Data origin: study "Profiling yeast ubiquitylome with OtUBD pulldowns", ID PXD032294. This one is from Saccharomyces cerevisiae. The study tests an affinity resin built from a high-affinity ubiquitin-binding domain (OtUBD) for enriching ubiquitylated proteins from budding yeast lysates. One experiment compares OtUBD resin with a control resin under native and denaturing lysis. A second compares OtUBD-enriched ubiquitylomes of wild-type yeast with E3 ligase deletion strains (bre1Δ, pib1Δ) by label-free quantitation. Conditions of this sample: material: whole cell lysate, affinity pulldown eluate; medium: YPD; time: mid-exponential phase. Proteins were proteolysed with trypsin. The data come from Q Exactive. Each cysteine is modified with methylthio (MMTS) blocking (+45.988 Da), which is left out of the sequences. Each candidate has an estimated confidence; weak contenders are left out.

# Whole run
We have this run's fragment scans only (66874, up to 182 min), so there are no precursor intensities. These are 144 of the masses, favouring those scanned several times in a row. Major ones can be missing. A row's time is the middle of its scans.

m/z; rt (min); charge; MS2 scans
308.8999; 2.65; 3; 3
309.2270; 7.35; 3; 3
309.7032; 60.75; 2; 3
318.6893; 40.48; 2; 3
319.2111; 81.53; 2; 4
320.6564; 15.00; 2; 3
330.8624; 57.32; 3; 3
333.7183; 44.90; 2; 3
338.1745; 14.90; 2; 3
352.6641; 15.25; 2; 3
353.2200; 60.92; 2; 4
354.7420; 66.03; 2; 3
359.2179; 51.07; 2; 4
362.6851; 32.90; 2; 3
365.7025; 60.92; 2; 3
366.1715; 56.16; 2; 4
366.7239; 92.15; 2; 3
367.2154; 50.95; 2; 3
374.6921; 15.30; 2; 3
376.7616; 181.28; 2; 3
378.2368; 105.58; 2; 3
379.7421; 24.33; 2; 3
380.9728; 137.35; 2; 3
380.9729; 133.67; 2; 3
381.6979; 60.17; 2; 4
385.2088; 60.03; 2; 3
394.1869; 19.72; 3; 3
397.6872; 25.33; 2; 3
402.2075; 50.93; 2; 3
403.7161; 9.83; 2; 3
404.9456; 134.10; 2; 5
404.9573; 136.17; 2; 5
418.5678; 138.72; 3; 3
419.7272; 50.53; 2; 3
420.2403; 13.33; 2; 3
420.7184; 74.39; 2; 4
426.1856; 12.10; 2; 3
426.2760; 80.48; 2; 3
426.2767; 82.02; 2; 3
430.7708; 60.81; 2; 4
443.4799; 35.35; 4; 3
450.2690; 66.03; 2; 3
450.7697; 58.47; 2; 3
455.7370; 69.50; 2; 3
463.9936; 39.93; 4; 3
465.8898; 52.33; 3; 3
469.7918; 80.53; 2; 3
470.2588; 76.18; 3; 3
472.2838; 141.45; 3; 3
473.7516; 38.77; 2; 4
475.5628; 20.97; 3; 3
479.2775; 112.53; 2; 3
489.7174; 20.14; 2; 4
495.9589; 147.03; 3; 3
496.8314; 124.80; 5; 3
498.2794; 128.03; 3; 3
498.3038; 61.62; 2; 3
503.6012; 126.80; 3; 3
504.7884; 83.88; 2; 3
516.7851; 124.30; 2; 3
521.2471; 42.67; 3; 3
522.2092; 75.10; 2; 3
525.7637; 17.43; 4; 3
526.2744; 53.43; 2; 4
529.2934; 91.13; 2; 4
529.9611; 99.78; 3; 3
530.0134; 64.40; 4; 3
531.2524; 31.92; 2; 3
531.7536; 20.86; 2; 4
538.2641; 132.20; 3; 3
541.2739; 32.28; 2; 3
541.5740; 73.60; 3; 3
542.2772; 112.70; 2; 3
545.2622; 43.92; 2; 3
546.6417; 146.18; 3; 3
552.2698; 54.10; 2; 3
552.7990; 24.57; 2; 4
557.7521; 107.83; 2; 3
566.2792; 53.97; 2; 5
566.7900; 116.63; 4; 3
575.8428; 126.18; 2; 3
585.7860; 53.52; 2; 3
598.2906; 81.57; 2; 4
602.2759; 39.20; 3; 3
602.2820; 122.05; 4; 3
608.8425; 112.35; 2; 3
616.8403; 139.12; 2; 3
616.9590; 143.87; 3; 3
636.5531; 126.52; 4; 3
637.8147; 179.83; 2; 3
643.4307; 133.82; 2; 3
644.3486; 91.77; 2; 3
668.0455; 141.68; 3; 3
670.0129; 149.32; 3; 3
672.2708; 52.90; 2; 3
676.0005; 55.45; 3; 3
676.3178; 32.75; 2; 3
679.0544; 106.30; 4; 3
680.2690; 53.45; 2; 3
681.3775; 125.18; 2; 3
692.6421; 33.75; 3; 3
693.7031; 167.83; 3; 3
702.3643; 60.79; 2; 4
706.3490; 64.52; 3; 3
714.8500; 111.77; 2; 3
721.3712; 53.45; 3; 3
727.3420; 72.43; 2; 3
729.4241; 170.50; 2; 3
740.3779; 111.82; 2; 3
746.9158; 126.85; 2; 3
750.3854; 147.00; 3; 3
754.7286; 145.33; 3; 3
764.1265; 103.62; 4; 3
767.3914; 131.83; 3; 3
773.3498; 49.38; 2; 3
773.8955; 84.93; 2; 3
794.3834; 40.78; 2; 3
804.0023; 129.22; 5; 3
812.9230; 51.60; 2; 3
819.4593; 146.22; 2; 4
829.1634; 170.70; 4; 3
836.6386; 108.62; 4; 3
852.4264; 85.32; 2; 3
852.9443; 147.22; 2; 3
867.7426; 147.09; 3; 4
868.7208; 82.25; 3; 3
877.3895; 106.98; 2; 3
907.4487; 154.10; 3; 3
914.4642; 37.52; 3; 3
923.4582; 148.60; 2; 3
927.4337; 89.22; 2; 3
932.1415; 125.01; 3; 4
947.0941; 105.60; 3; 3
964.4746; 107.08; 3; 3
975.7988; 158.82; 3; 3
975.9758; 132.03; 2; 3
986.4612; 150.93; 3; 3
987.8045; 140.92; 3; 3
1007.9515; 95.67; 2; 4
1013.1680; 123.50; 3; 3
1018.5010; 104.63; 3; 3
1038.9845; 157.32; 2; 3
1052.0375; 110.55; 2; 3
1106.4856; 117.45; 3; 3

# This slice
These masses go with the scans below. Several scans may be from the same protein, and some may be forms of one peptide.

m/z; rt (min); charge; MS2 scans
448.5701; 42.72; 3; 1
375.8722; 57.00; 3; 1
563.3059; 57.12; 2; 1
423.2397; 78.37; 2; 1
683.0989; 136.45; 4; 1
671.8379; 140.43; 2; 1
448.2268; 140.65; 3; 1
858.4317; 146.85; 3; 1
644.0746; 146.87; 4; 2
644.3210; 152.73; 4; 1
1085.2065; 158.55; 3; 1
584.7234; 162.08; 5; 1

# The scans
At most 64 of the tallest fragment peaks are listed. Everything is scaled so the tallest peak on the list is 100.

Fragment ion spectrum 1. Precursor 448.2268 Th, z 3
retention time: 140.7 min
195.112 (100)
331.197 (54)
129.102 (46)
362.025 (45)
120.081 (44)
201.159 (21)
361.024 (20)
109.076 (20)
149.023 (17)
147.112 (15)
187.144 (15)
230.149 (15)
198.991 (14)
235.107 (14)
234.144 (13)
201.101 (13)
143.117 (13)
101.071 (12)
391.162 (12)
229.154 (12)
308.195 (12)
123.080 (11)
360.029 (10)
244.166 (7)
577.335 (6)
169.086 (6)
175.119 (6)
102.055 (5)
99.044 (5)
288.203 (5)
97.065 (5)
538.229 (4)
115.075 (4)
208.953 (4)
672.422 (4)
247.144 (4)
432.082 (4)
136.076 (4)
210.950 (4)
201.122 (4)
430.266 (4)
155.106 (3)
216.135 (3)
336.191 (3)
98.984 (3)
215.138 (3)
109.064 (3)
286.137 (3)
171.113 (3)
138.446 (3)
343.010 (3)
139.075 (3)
Best candidate: DFQFEVFVPSK [99%]
From: Arrestin-related trafficking adapter 6 (ALY1, P36117)
Assigned peaks:
m/z 147.112: y1 +K
m/z 234.144: y2 +S
m/z 331.197: y3 +P
m/z 430.266: y4 +V
m/z 577.335: y5 +F
m/z 391.162: b3 +DFQ
m/z 538.229: b4 +F
m/z 129.102: y1-H2O
m/z 216.135: y2-H2O
m/z 109.064: y2-NH3++
m/z 235.107: a2
m/z 101.071: immonium Q
m/z 102.055: immonium E
m/z 120.081: immonium F

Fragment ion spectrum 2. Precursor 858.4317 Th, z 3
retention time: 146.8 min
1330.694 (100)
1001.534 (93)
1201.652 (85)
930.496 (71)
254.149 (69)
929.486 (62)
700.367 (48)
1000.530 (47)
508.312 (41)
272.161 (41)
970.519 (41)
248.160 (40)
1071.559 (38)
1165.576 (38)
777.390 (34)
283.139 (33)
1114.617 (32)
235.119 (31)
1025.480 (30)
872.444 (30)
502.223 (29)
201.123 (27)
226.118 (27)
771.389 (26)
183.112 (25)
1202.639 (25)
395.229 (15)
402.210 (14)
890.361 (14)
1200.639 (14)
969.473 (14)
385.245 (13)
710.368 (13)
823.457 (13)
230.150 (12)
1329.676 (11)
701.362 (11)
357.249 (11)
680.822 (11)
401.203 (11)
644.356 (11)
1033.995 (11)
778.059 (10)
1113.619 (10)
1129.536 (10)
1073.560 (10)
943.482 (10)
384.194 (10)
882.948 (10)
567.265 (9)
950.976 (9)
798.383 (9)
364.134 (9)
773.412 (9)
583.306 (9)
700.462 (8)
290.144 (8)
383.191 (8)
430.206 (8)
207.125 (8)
Best candidate: GSVPANFHGNSLSPHTFISDLFTK [90%]
From: Arrestin-related trafficking adapter 6 (ALY1, P36117)
Assigned peaks:
m/z 248.160: y2 +TK
m/z 395.229: y3 +F
m/z 508.312: y4 +L
m/z 710.368: y6 +SD
m/z 823.457: y7 +I
m/z 970.519: y8 +F
m/z 1071.559: y9 +T
m/z 950.976: y17++
m/z 1165.576: y21++
m/z 777.390: y21+++
m/z 230.150: y2-H2O
m/z 226.118: b3-H2O

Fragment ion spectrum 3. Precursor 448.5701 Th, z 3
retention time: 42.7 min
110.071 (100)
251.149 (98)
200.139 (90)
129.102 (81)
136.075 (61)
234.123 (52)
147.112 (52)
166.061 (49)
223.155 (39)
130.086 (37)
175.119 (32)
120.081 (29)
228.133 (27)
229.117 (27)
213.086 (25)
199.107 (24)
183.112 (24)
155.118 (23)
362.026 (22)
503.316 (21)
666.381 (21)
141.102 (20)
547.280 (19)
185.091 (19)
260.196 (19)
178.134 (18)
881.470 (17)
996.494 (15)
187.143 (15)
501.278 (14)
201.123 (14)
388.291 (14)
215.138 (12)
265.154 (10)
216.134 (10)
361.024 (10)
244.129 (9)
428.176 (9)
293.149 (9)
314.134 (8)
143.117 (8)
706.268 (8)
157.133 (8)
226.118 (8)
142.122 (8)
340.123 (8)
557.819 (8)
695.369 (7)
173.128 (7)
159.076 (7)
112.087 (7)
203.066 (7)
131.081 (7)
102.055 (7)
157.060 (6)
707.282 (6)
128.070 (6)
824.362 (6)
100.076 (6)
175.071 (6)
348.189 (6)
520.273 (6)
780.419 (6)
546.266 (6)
Best candidate: LHPDTNYDKIK [99%]
From: Arrestin-related trafficking adapter 6 (ALY1, P36117)
Assigned peaks:
m/z 147.112: y1 +K
m/z 260.196: y2 +I
m/z 388.291: y3 +K
m/z 503.316: y4 +D
m/z 666.381: y5 +Y
m/z 780.419: y6 +N
m/z 881.470: y7 +T
m/z 996.494: y8 +D
m/z 547.280: y9++ +P
m/z 251.149: b2 +LH
m/z 129.102: y1-H2O
m/z 130.086: y1-NH3
m/z 546.266: b5-H2O
m/z 824.362: b7-NH3
m/z 223.155: a2
m/z 314.134: internal-PDT
m/z 428.176: internal-PDTN
m/z 520.273: internal-YDKI
m/z 706.268: internal-PDTNYD
m/z 110.071: immonium H
m/z 136.075: immonium Y

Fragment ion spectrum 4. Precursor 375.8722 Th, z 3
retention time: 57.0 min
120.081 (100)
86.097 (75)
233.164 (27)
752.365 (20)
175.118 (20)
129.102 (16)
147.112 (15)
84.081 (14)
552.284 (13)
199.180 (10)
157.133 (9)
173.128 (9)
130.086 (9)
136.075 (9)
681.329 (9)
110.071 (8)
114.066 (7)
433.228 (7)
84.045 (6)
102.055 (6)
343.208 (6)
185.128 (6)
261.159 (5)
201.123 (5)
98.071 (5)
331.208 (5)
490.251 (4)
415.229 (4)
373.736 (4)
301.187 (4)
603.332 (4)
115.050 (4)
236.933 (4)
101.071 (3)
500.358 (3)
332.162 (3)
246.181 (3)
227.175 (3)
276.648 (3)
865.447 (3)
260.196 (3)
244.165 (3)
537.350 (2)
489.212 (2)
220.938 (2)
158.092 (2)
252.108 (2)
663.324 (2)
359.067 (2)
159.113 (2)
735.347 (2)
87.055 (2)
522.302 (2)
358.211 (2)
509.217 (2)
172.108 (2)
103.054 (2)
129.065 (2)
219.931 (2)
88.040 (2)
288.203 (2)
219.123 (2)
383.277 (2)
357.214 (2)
Best candidate: FLLAEHNGPK [99%]
From: Arrestin-related trafficking adapter 6 (ALY1, P36117)
Assigned peaks:
m/z 147.112: y1 +K
m/z 244.165: y2 +P
m/z 301.187: y3 +G
m/z 415.229: y4 +N
m/z 552.284: y5 +H
m/z 276.648: y5++
m/z 681.329: y6 +E
m/z 752.365: y7 +A
m/z 865.447: y8 +L
m/z 433.228: y8++
m/z 261.159: b2 +FL
m/z 490.251: b9++
m/z 129.102: y1-H2O
m/z 130.086: y1-NH3
m/z 663.324: y6-H2O
m/z 332.162: y6-H2O++
m/z 735.347: y7-NH3
m/z 233.164: a2
m/z 157.133: internal-LA-CO
m/z 185.128: internal-LA
m/z 199.180: internal-LL-CO
m/z 227.175: internal-LL
m/z 252.108: internal-HN
m/z 84.045: immonium E-H2O
m/z 84.081: immonium K-NH3
m/z 86.097: immonium L/I
m/z 87.055: immonium N
m/z 102.055: immonium E
m/z 110.071: immonium H
m/z 120.081: immonium F

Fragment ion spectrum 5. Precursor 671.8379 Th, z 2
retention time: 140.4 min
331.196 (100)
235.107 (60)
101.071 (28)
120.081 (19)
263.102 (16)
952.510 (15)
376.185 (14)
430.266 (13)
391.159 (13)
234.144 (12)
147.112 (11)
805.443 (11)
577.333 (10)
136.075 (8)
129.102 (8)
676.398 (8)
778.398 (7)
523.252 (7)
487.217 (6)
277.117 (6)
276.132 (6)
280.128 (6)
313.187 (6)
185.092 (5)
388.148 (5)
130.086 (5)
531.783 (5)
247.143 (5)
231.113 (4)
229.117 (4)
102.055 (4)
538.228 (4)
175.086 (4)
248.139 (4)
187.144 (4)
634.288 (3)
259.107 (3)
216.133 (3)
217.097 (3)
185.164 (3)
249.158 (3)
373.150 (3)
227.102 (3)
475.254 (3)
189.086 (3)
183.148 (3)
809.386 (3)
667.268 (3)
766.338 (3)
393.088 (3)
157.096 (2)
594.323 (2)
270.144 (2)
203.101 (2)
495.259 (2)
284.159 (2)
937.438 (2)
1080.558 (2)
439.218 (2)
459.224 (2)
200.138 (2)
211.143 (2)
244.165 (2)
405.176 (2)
Same neutral mass as scan 1, at another charge and at about the same time. Recurring here: scan 1's b3, b4, y1, y2, y3, y4 and y5.
Best candidate: DFQFEVFVPSK [99%]
From: Arrestin-related trafficking adapter 6 (ALY1, P36117)
Assigned peaks:
m/z 147.112: y1 +K
m/z 234.144: y2 +S
m/z 331.196: y3 +P
m/z 430.266: y4 +V
m/z 577.333: y5 +F
m/z 676.398: y6 +V
m/z 805.443: y7 +E
m/z 952.510: y8 +F
m/z 1080.558: y9 +Q
m/z 263.102: b2 +DF
m/z 391.159: b3 +Q
m/z 538.228: b4 +F
m/z 667.268: b5 +E
m/z 766.338: b6 +V
m/z 129.102: y1-H2O
m/z 130.086: y1-NH3
m/z 216.133: y2-H2O
m/z 313.187: y3-H2O
m/z 531.783: y9-H2O++
m/z 373.150: b3-H2O
m/z 235.107: a2
m/z 157.096: internal-PS-CO
m/z 185.092: internal-PS
m/z 229.117: internal-EV
m/z 247.143: internal-VF
m/z 248.139: internal-FQ-CO
m/z 259.107: internal-FE-H2O
m/z 276.132: internal-FQ
m/z 277.117: internal-FE
m/z 284.159: internal-VPS
m/z 376.185: internal-FEV
m/z 405.176: internal-QFE
m/z 475.254: internal-EVFV
m/z 523.252: internal-FEVF
m/z 101.071: immonium Q
m/z 102.055: immonium E
m/z 120.081: immonium F

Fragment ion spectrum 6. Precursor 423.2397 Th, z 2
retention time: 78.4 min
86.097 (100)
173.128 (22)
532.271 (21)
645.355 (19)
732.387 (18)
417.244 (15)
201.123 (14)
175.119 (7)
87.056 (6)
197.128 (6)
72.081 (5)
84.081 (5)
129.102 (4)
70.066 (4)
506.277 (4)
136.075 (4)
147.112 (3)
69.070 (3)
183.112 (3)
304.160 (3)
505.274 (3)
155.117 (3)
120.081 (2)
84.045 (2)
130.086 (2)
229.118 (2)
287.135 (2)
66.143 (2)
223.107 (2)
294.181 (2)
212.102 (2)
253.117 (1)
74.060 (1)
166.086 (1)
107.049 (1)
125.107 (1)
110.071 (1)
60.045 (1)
Best candidate: LSIDIER [99%]
From: Arrestin-related trafficking adapter 6 (ALY1, P36117)
Assigned peaks:
m/z 175.119: y1 +R
m/z 304.160: y2 +E
m/z 417.244: y3 +I
m/z 532.271: y4 +D
m/z 645.355: y5 +I
m/z 732.387: y6 +S
m/z 201.123: b2 +LS
m/z 287.135: y2-NH3
m/z 183.112: b2-H2O
m/z 173.128: a2
m/z 229.118: internal-ID
m/z 60.045: immonium S
m/z 84.045: immonium E-H2O
m/z 86.097: immonium L/I

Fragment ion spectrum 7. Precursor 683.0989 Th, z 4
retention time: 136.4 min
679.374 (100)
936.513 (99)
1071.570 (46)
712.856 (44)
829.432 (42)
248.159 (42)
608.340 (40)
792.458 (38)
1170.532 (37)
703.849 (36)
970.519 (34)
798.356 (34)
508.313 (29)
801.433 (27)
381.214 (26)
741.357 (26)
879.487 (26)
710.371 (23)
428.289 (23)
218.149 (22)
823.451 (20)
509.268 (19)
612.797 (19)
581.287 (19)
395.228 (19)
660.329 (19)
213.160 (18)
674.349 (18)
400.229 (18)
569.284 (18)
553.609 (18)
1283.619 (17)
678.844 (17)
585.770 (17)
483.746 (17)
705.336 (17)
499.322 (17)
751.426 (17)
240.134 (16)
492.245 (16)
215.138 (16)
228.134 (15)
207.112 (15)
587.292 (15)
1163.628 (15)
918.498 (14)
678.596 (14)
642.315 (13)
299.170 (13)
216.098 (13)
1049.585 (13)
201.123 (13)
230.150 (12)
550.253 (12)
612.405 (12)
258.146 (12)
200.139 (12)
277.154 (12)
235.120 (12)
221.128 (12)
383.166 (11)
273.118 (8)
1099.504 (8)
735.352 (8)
Relative to scan 2, the neutral mass is about 156.09 Da heavier. The peaks in common include that scan's y2, y3, y4, y6, y7, y8 and y9.
Best candidate: RGSVPANFHGNSLSPHTFISDLFTK [99%]
From: Arrestin-related trafficking adapter 6 (ALY1, P36117)
Assigned peaks:
m/z 248.159: y2 +TK
m/z 395.228: y3 +F
m/z 508.313: y4 +L
m/z 710.371: y6 +SD
m/z 823.451: y7 +I
m/z 970.519: y8 +F
m/z 1071.570: y9 +T
m/z 400.229: b4
m/z 829.432: b8
m/z 483.746: b9++ +H
m/z 569.284: b11++ +GN
m/z 612.797: b12++ +S
m/z 712.856: b14++ +LS
m/z 553.609: b16+++ +PH
m/z 587.292: b17+++ +T
m/z 741.357: b21+++
m/z 230.150: y2-H2O
m/z 660.329: b13-H2O++
m/z 703.849: b14-H2O++
m/z 1283.619: b24-NH3++
m/z 801.433: a8
m/z 678.596: p-H2O++++
m/z 678.844: p-NH3++++

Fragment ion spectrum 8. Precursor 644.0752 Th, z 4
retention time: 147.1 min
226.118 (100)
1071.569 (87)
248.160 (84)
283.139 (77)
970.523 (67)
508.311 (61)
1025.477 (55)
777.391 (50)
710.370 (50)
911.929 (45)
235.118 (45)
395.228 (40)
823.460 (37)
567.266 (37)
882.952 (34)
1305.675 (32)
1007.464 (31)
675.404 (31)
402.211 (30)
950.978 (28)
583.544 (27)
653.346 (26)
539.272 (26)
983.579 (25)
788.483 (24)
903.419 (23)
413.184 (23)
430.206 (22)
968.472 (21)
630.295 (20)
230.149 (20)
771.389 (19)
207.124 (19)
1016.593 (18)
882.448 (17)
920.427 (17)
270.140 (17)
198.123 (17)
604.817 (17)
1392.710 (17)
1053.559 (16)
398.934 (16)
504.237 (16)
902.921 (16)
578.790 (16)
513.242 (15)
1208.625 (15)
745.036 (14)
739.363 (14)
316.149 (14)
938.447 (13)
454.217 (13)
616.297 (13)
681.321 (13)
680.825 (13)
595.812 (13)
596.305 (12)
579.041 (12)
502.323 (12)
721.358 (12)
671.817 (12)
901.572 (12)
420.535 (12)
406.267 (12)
Same neutral mass as scan 2, at another charge and at about the same time. Shared peaks include scan 2's y3, y4, y6, y7, y8, y9, y17++ and y21+++.
Best candidate: GSVPANFHGNSLSPHTFISDLFTK [99%]
From: Arrestin-related trafficking adapter 6 (ALY1, P36117)
Assigned peaks:
m/z 248.160: y2 +TK
m/z 395.228: y3 +F
m/z 508.311: y4 +L
m/z 710.370: y6 +SD
m/z 823.460: y7 +I
m/z 970.523: y8 +F
m/z 1071.569: y9 +T
m/z 1208.625: y10 +H
m/z 604.817: y10++
m/z 1305.675: y11 +P
m/z 653.346: y11++
m/z 1392.710: y12 +S
m/z 882.448: y16++
m/z 950.978: y17++ +H
m/z 721.358: y19+++ +NF
m/z 745.036: y20+++ +A
m/z 777.391: y21+++ +P
m/z 230.149: y2-H2O
m/z 1053.559: y9-H2O
m/z 595.812: y10-H2O++
m/z 596.305: y10-NH3++
m/z 226.118: b3-H2O
m/z 207.124: internal-PH-CO
m/z 235.118: internal-PH
m/z 283.139: internal-PAN
m/z 316.149: internal-ISD
m/z 430.206: internal-PANF
m/z 567.266: internal-PANFH
m/z 882.952: y16++ iso1

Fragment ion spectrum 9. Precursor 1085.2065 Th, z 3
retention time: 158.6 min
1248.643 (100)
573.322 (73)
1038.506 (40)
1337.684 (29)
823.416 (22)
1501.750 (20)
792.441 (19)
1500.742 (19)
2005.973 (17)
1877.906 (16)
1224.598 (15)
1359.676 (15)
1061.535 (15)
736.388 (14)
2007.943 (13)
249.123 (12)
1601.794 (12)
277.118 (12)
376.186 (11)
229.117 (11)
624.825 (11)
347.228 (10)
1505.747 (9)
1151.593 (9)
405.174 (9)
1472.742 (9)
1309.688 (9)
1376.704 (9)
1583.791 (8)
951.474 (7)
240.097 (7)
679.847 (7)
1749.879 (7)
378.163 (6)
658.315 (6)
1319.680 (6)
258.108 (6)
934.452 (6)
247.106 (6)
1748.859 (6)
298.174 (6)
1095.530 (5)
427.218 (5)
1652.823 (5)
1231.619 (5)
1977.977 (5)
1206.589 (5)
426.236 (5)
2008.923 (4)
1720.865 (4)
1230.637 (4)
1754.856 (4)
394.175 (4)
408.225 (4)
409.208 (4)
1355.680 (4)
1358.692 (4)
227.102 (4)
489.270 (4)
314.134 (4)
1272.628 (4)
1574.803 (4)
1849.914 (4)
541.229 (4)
Best candidate: EVFIFRPGDYIYTFEQPISQSYPESIK [99%]
From: Arrestin-related trafficking adapter 6 (ALY1, P36117)
Assigned peaks:
m/z 347.228: y3 +SIK
m/z 573.322: y5 +PE
m/z 736.388: y6 +Y
m/z 823.416: y7 +S
m/z 951.474: y8 +Q
m/z 1038.506: y9 +S
m/z 1151.593: y10 +I
m/z 1248.643: y11 +P
m/z 624.825: y11++
m/z 1376.704: y12 +Q
m/z 1505.747: y13 +E
m/z 1652.823: y14 +F
m/z 229.117: b2 +EV
m/z 376.186: b3 +F
m/z 489.270: b4 +I
m/z 792.441: b6 +FR
m/z 1061.535: b9 +PGD
m/z 1224.598: b10 +Y
m/z 1337.684: b11 +I
m/z 1500.742: b12 +Y
m/z 1601.794: b13 +T
m/z 1748.859: b14 +F
m/z 1877.906: b15 +E
m/z 2005.973: b16 +Q
m/z 934.452: y8-NH3
m/z 1230.637: y11-H2O
m/z 1231.619: y11-NH3
m/z 1358.692: y12-H2O
m/z 1359.676: y12-NH3
m/z 679.847: y12-H2O++
m/z 1206.589: b10-H2O
m/z 1319.680: b11-H2O
m/z 1583.791: b13-H2O
m/z 1309.688: a11
m/z 1720.865: a14
m/z 1849.914: a15
m/z 1977.977: a16
m/z 227.102: internal-PE
m/z 240.097: internal-EQ-H2O
m/z 249.123: internal-TF
m/z 258.108: internal-EQ
m/z 277.118: internal-FE
m/z 298.174: internal-PIS
m/z 314.134: internal-PES
m/z 378.163: internal-TFE
m/z 405.174: internal-FEQ
m/z 408.225: internal-FIF
m/z 426.236: internal-QPIS
m/z 427.218: internal-PESI
m/z 541.229: internal-YTFE
m/z 1501.750: b12 iso1

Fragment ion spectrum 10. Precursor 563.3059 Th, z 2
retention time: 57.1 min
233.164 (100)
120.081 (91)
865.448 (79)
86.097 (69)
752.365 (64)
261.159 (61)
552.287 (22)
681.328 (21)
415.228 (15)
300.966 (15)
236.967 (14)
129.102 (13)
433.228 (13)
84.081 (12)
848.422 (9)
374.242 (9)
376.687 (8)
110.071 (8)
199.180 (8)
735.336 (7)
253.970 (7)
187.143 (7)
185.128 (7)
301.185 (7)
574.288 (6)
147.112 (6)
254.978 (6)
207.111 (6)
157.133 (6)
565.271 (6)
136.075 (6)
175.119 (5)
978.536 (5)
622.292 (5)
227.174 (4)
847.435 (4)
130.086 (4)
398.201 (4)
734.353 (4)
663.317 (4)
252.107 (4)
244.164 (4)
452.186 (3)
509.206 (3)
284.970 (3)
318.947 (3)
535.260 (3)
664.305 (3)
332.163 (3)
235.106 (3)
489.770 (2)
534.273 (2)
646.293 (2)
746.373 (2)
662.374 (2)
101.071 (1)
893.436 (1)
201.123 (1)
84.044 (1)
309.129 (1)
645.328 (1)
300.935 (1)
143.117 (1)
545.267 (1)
The same neutral mass as scan 4, in a different charge state and at about the same time. Shared peaks include scan 4's y2, y3, y4, y5, y6, y7, y8 and y8++.
Best candidate: FLLAEHNGPK [99%]
From: Arrestin-related trafficking adapter 6 (ALY1, P36117)
Assigned peaks:
m/z 147.112: y1 +K
m/z 244.164: y2 +P
m/z 301.185: y3 +G
m/z 415.228: y4 +N
m/z 552.287: y5 +H
m/z 681.328: y6 +E
m/z 752.365: y7 +A
m/z 376.687: y7++
m/z 865.448: y8 +L
m/z 433.228: y8++
m/z 978.536: y9 +L
m/z 489.770: y9++
m/z 261.159: b2 +FL
m/z 374.242: b3 +L
m/z 129.102: y1-H2O
m/z 130.086: y1-NH3
m/z 398.201: y4-NH3
m/z 535.260: y5-NH3
m/z 663.317: y6-H2O
m/z 664.305: y6-NH3
m/z 332.163: y6-H2O++
m/z 734.353: y7-H2O
m/z 735.336: y7-NH3
m/z 847.435: y8-H2O
m/z 848.422: y8-NH3
m/z 233.164: a2
m/z 157.133: internal-LA-CO
m/z 185.128: internal-LA
m/z 199.180: internal-LL-CO
m/z 227.174: internal-LL
m/z 252.107: internal-HN
m/z 309.129: internal-HNG
m/z 452.186: internal-AEHN
m/z 84.044: immonium E-H2O
m/z 84.081: immonium K-NH3
m/z 86.097: immonium L/I
m/z 110.071: immonium H
m/z 120.081: immonium F

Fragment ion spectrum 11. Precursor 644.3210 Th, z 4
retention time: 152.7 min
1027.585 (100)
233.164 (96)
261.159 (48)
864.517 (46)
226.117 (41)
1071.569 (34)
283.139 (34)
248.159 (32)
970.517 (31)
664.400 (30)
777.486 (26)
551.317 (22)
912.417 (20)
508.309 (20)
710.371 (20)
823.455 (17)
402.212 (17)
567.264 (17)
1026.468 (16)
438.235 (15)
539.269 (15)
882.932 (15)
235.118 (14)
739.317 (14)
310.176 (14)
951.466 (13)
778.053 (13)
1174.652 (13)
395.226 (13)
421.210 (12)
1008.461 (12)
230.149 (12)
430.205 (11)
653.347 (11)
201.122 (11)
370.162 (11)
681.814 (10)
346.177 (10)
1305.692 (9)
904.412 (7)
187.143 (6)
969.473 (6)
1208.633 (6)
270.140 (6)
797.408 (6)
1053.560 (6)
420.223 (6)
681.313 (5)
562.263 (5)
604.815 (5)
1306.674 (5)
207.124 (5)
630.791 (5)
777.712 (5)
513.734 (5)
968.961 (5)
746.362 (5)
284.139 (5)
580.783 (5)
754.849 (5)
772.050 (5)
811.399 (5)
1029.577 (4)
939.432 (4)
Compared with scan 2, the neutral mass is about 0.98 Da heavier. Shared peaks include scan 2's y2, y3, y4, y6, y7, y8 and y9. Moved by the same mass, divided by the ion's charge: scan 2's y17++ to 951.466, y21+++ to 777.712.
Best candidate: GSVPANFHGN[+0.9840]SLSPHTFISDLFTK [60%]; something else [40%]
From: Arrestin-related trafficking adapter 6 (ALY1, P36117), if the peptide is right
Assigned peaks:
m/z 248.159: y2 +TK
m/z 395.226: y3 +F
m/z 508.309: y4 +L
m/z 710.371: y6 +SD
m/z 823.455: y7 +I
m/z 970.517: y8 +F
m/z 1071.569: y9 +T
m/z 1208.633: y10 +H
m/z 604.815: y10++
m/z 1305.692: y11 +P
m/z 653.347: y11++
m/z 882.932: y16++
m/z 951.466: y17++ +H
m/z 777.712: y21+++
m/z 230.149: y2-H2O
m/z 1053.560: y9-H2O
m/z 226.117: b3-H2O
m/z 283.139: internal-PAN
m/z 430.205: internal-PANF
m/z 567.264: internal-PANFH
m/z 778.053: y21+++ iso1

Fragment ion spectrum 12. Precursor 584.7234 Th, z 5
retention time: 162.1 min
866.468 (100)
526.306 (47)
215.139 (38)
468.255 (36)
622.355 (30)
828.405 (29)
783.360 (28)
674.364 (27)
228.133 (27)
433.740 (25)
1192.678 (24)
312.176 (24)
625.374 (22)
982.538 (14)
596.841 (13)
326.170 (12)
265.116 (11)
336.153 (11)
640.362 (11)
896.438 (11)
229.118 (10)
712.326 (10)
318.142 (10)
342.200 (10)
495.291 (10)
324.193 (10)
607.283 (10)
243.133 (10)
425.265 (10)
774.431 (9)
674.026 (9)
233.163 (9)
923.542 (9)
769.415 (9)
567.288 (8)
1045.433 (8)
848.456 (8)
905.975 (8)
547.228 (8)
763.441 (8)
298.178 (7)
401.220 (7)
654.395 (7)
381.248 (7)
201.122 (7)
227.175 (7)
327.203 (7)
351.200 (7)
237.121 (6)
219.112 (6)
Best candidate: EIVLNAFLPIDFHFAPLDK[+114.0429]VTLHR [40%]; something else [60%]
From: Arrestin-related trafficking adapter 6 (ALY1, P36117), if the peptide is right
Assigned peaks:
m/z 312.176: y2 +HR
m/z 425.265: y3 +L
m/z 526.306: y4 +T
m/z 625.374: y5 +V
m/z 982.538: y7 +DK[+114.0429]
m/z 1192.678: y9 +PL
m/z 596.841: y9++
m/z 674.026: y16+++
m/z 243.133: b2 +EI
m/z 342.200: b3 +V
m/z 640.362: b6 +LNA
m/z 324.193: b3-H2O
m/z 622.355: b6-H2O
m/z 769.415: b7-H2O
m/z 215.139: a2
m/z 326.170: internal-PID
m/z 327.203: internal-VLN
m/z 547.228: internal-DFHF

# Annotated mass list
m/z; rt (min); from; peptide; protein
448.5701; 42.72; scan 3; LHPDTNYDKIK; ALY1
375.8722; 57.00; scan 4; FLLAEHNGPK; ALY1
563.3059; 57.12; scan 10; FLLAEHNGPK; ALY1
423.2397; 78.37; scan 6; LSIDIER; ALY1
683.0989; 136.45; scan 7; RGSVPANFHGNSLSPHTFISDLFTK; ALY1
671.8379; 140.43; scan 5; DFQFEVFVPSK; ALY1
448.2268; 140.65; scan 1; DFQFEVFVPSK; ALY1
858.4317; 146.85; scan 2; GSVPANFHGNSLSPHTFISDLFTK; ALY1
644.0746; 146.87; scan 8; GSVPANFHGNSLSPHTFISDLFTK; ALY1
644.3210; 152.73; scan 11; GSVPANFHGN[+0.9840]SLSPHTFISDLFTK (uncertain); ALY1, if the peptide is right
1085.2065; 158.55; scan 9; EVFIFRPGDYIYTFEQPISQSYPESIK; ALY1
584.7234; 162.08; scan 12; EIVLNAFLPIDFHFAPLDK[+114.0429]VTLHR (only a guess); ALY1, if the peptide is right

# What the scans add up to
- Scans 1, 2, 3, 4, 5, 6, 7, 8, 9 and 10: 7 peptides of Arrestin-related trafficking adapter 6 (ALY1, P36117). These scans cover residues 218-242, 268-294, 304-310, 415-424, 456-466 and 473-483 of its 915 residues. Scans 11 and 12 may belong here too.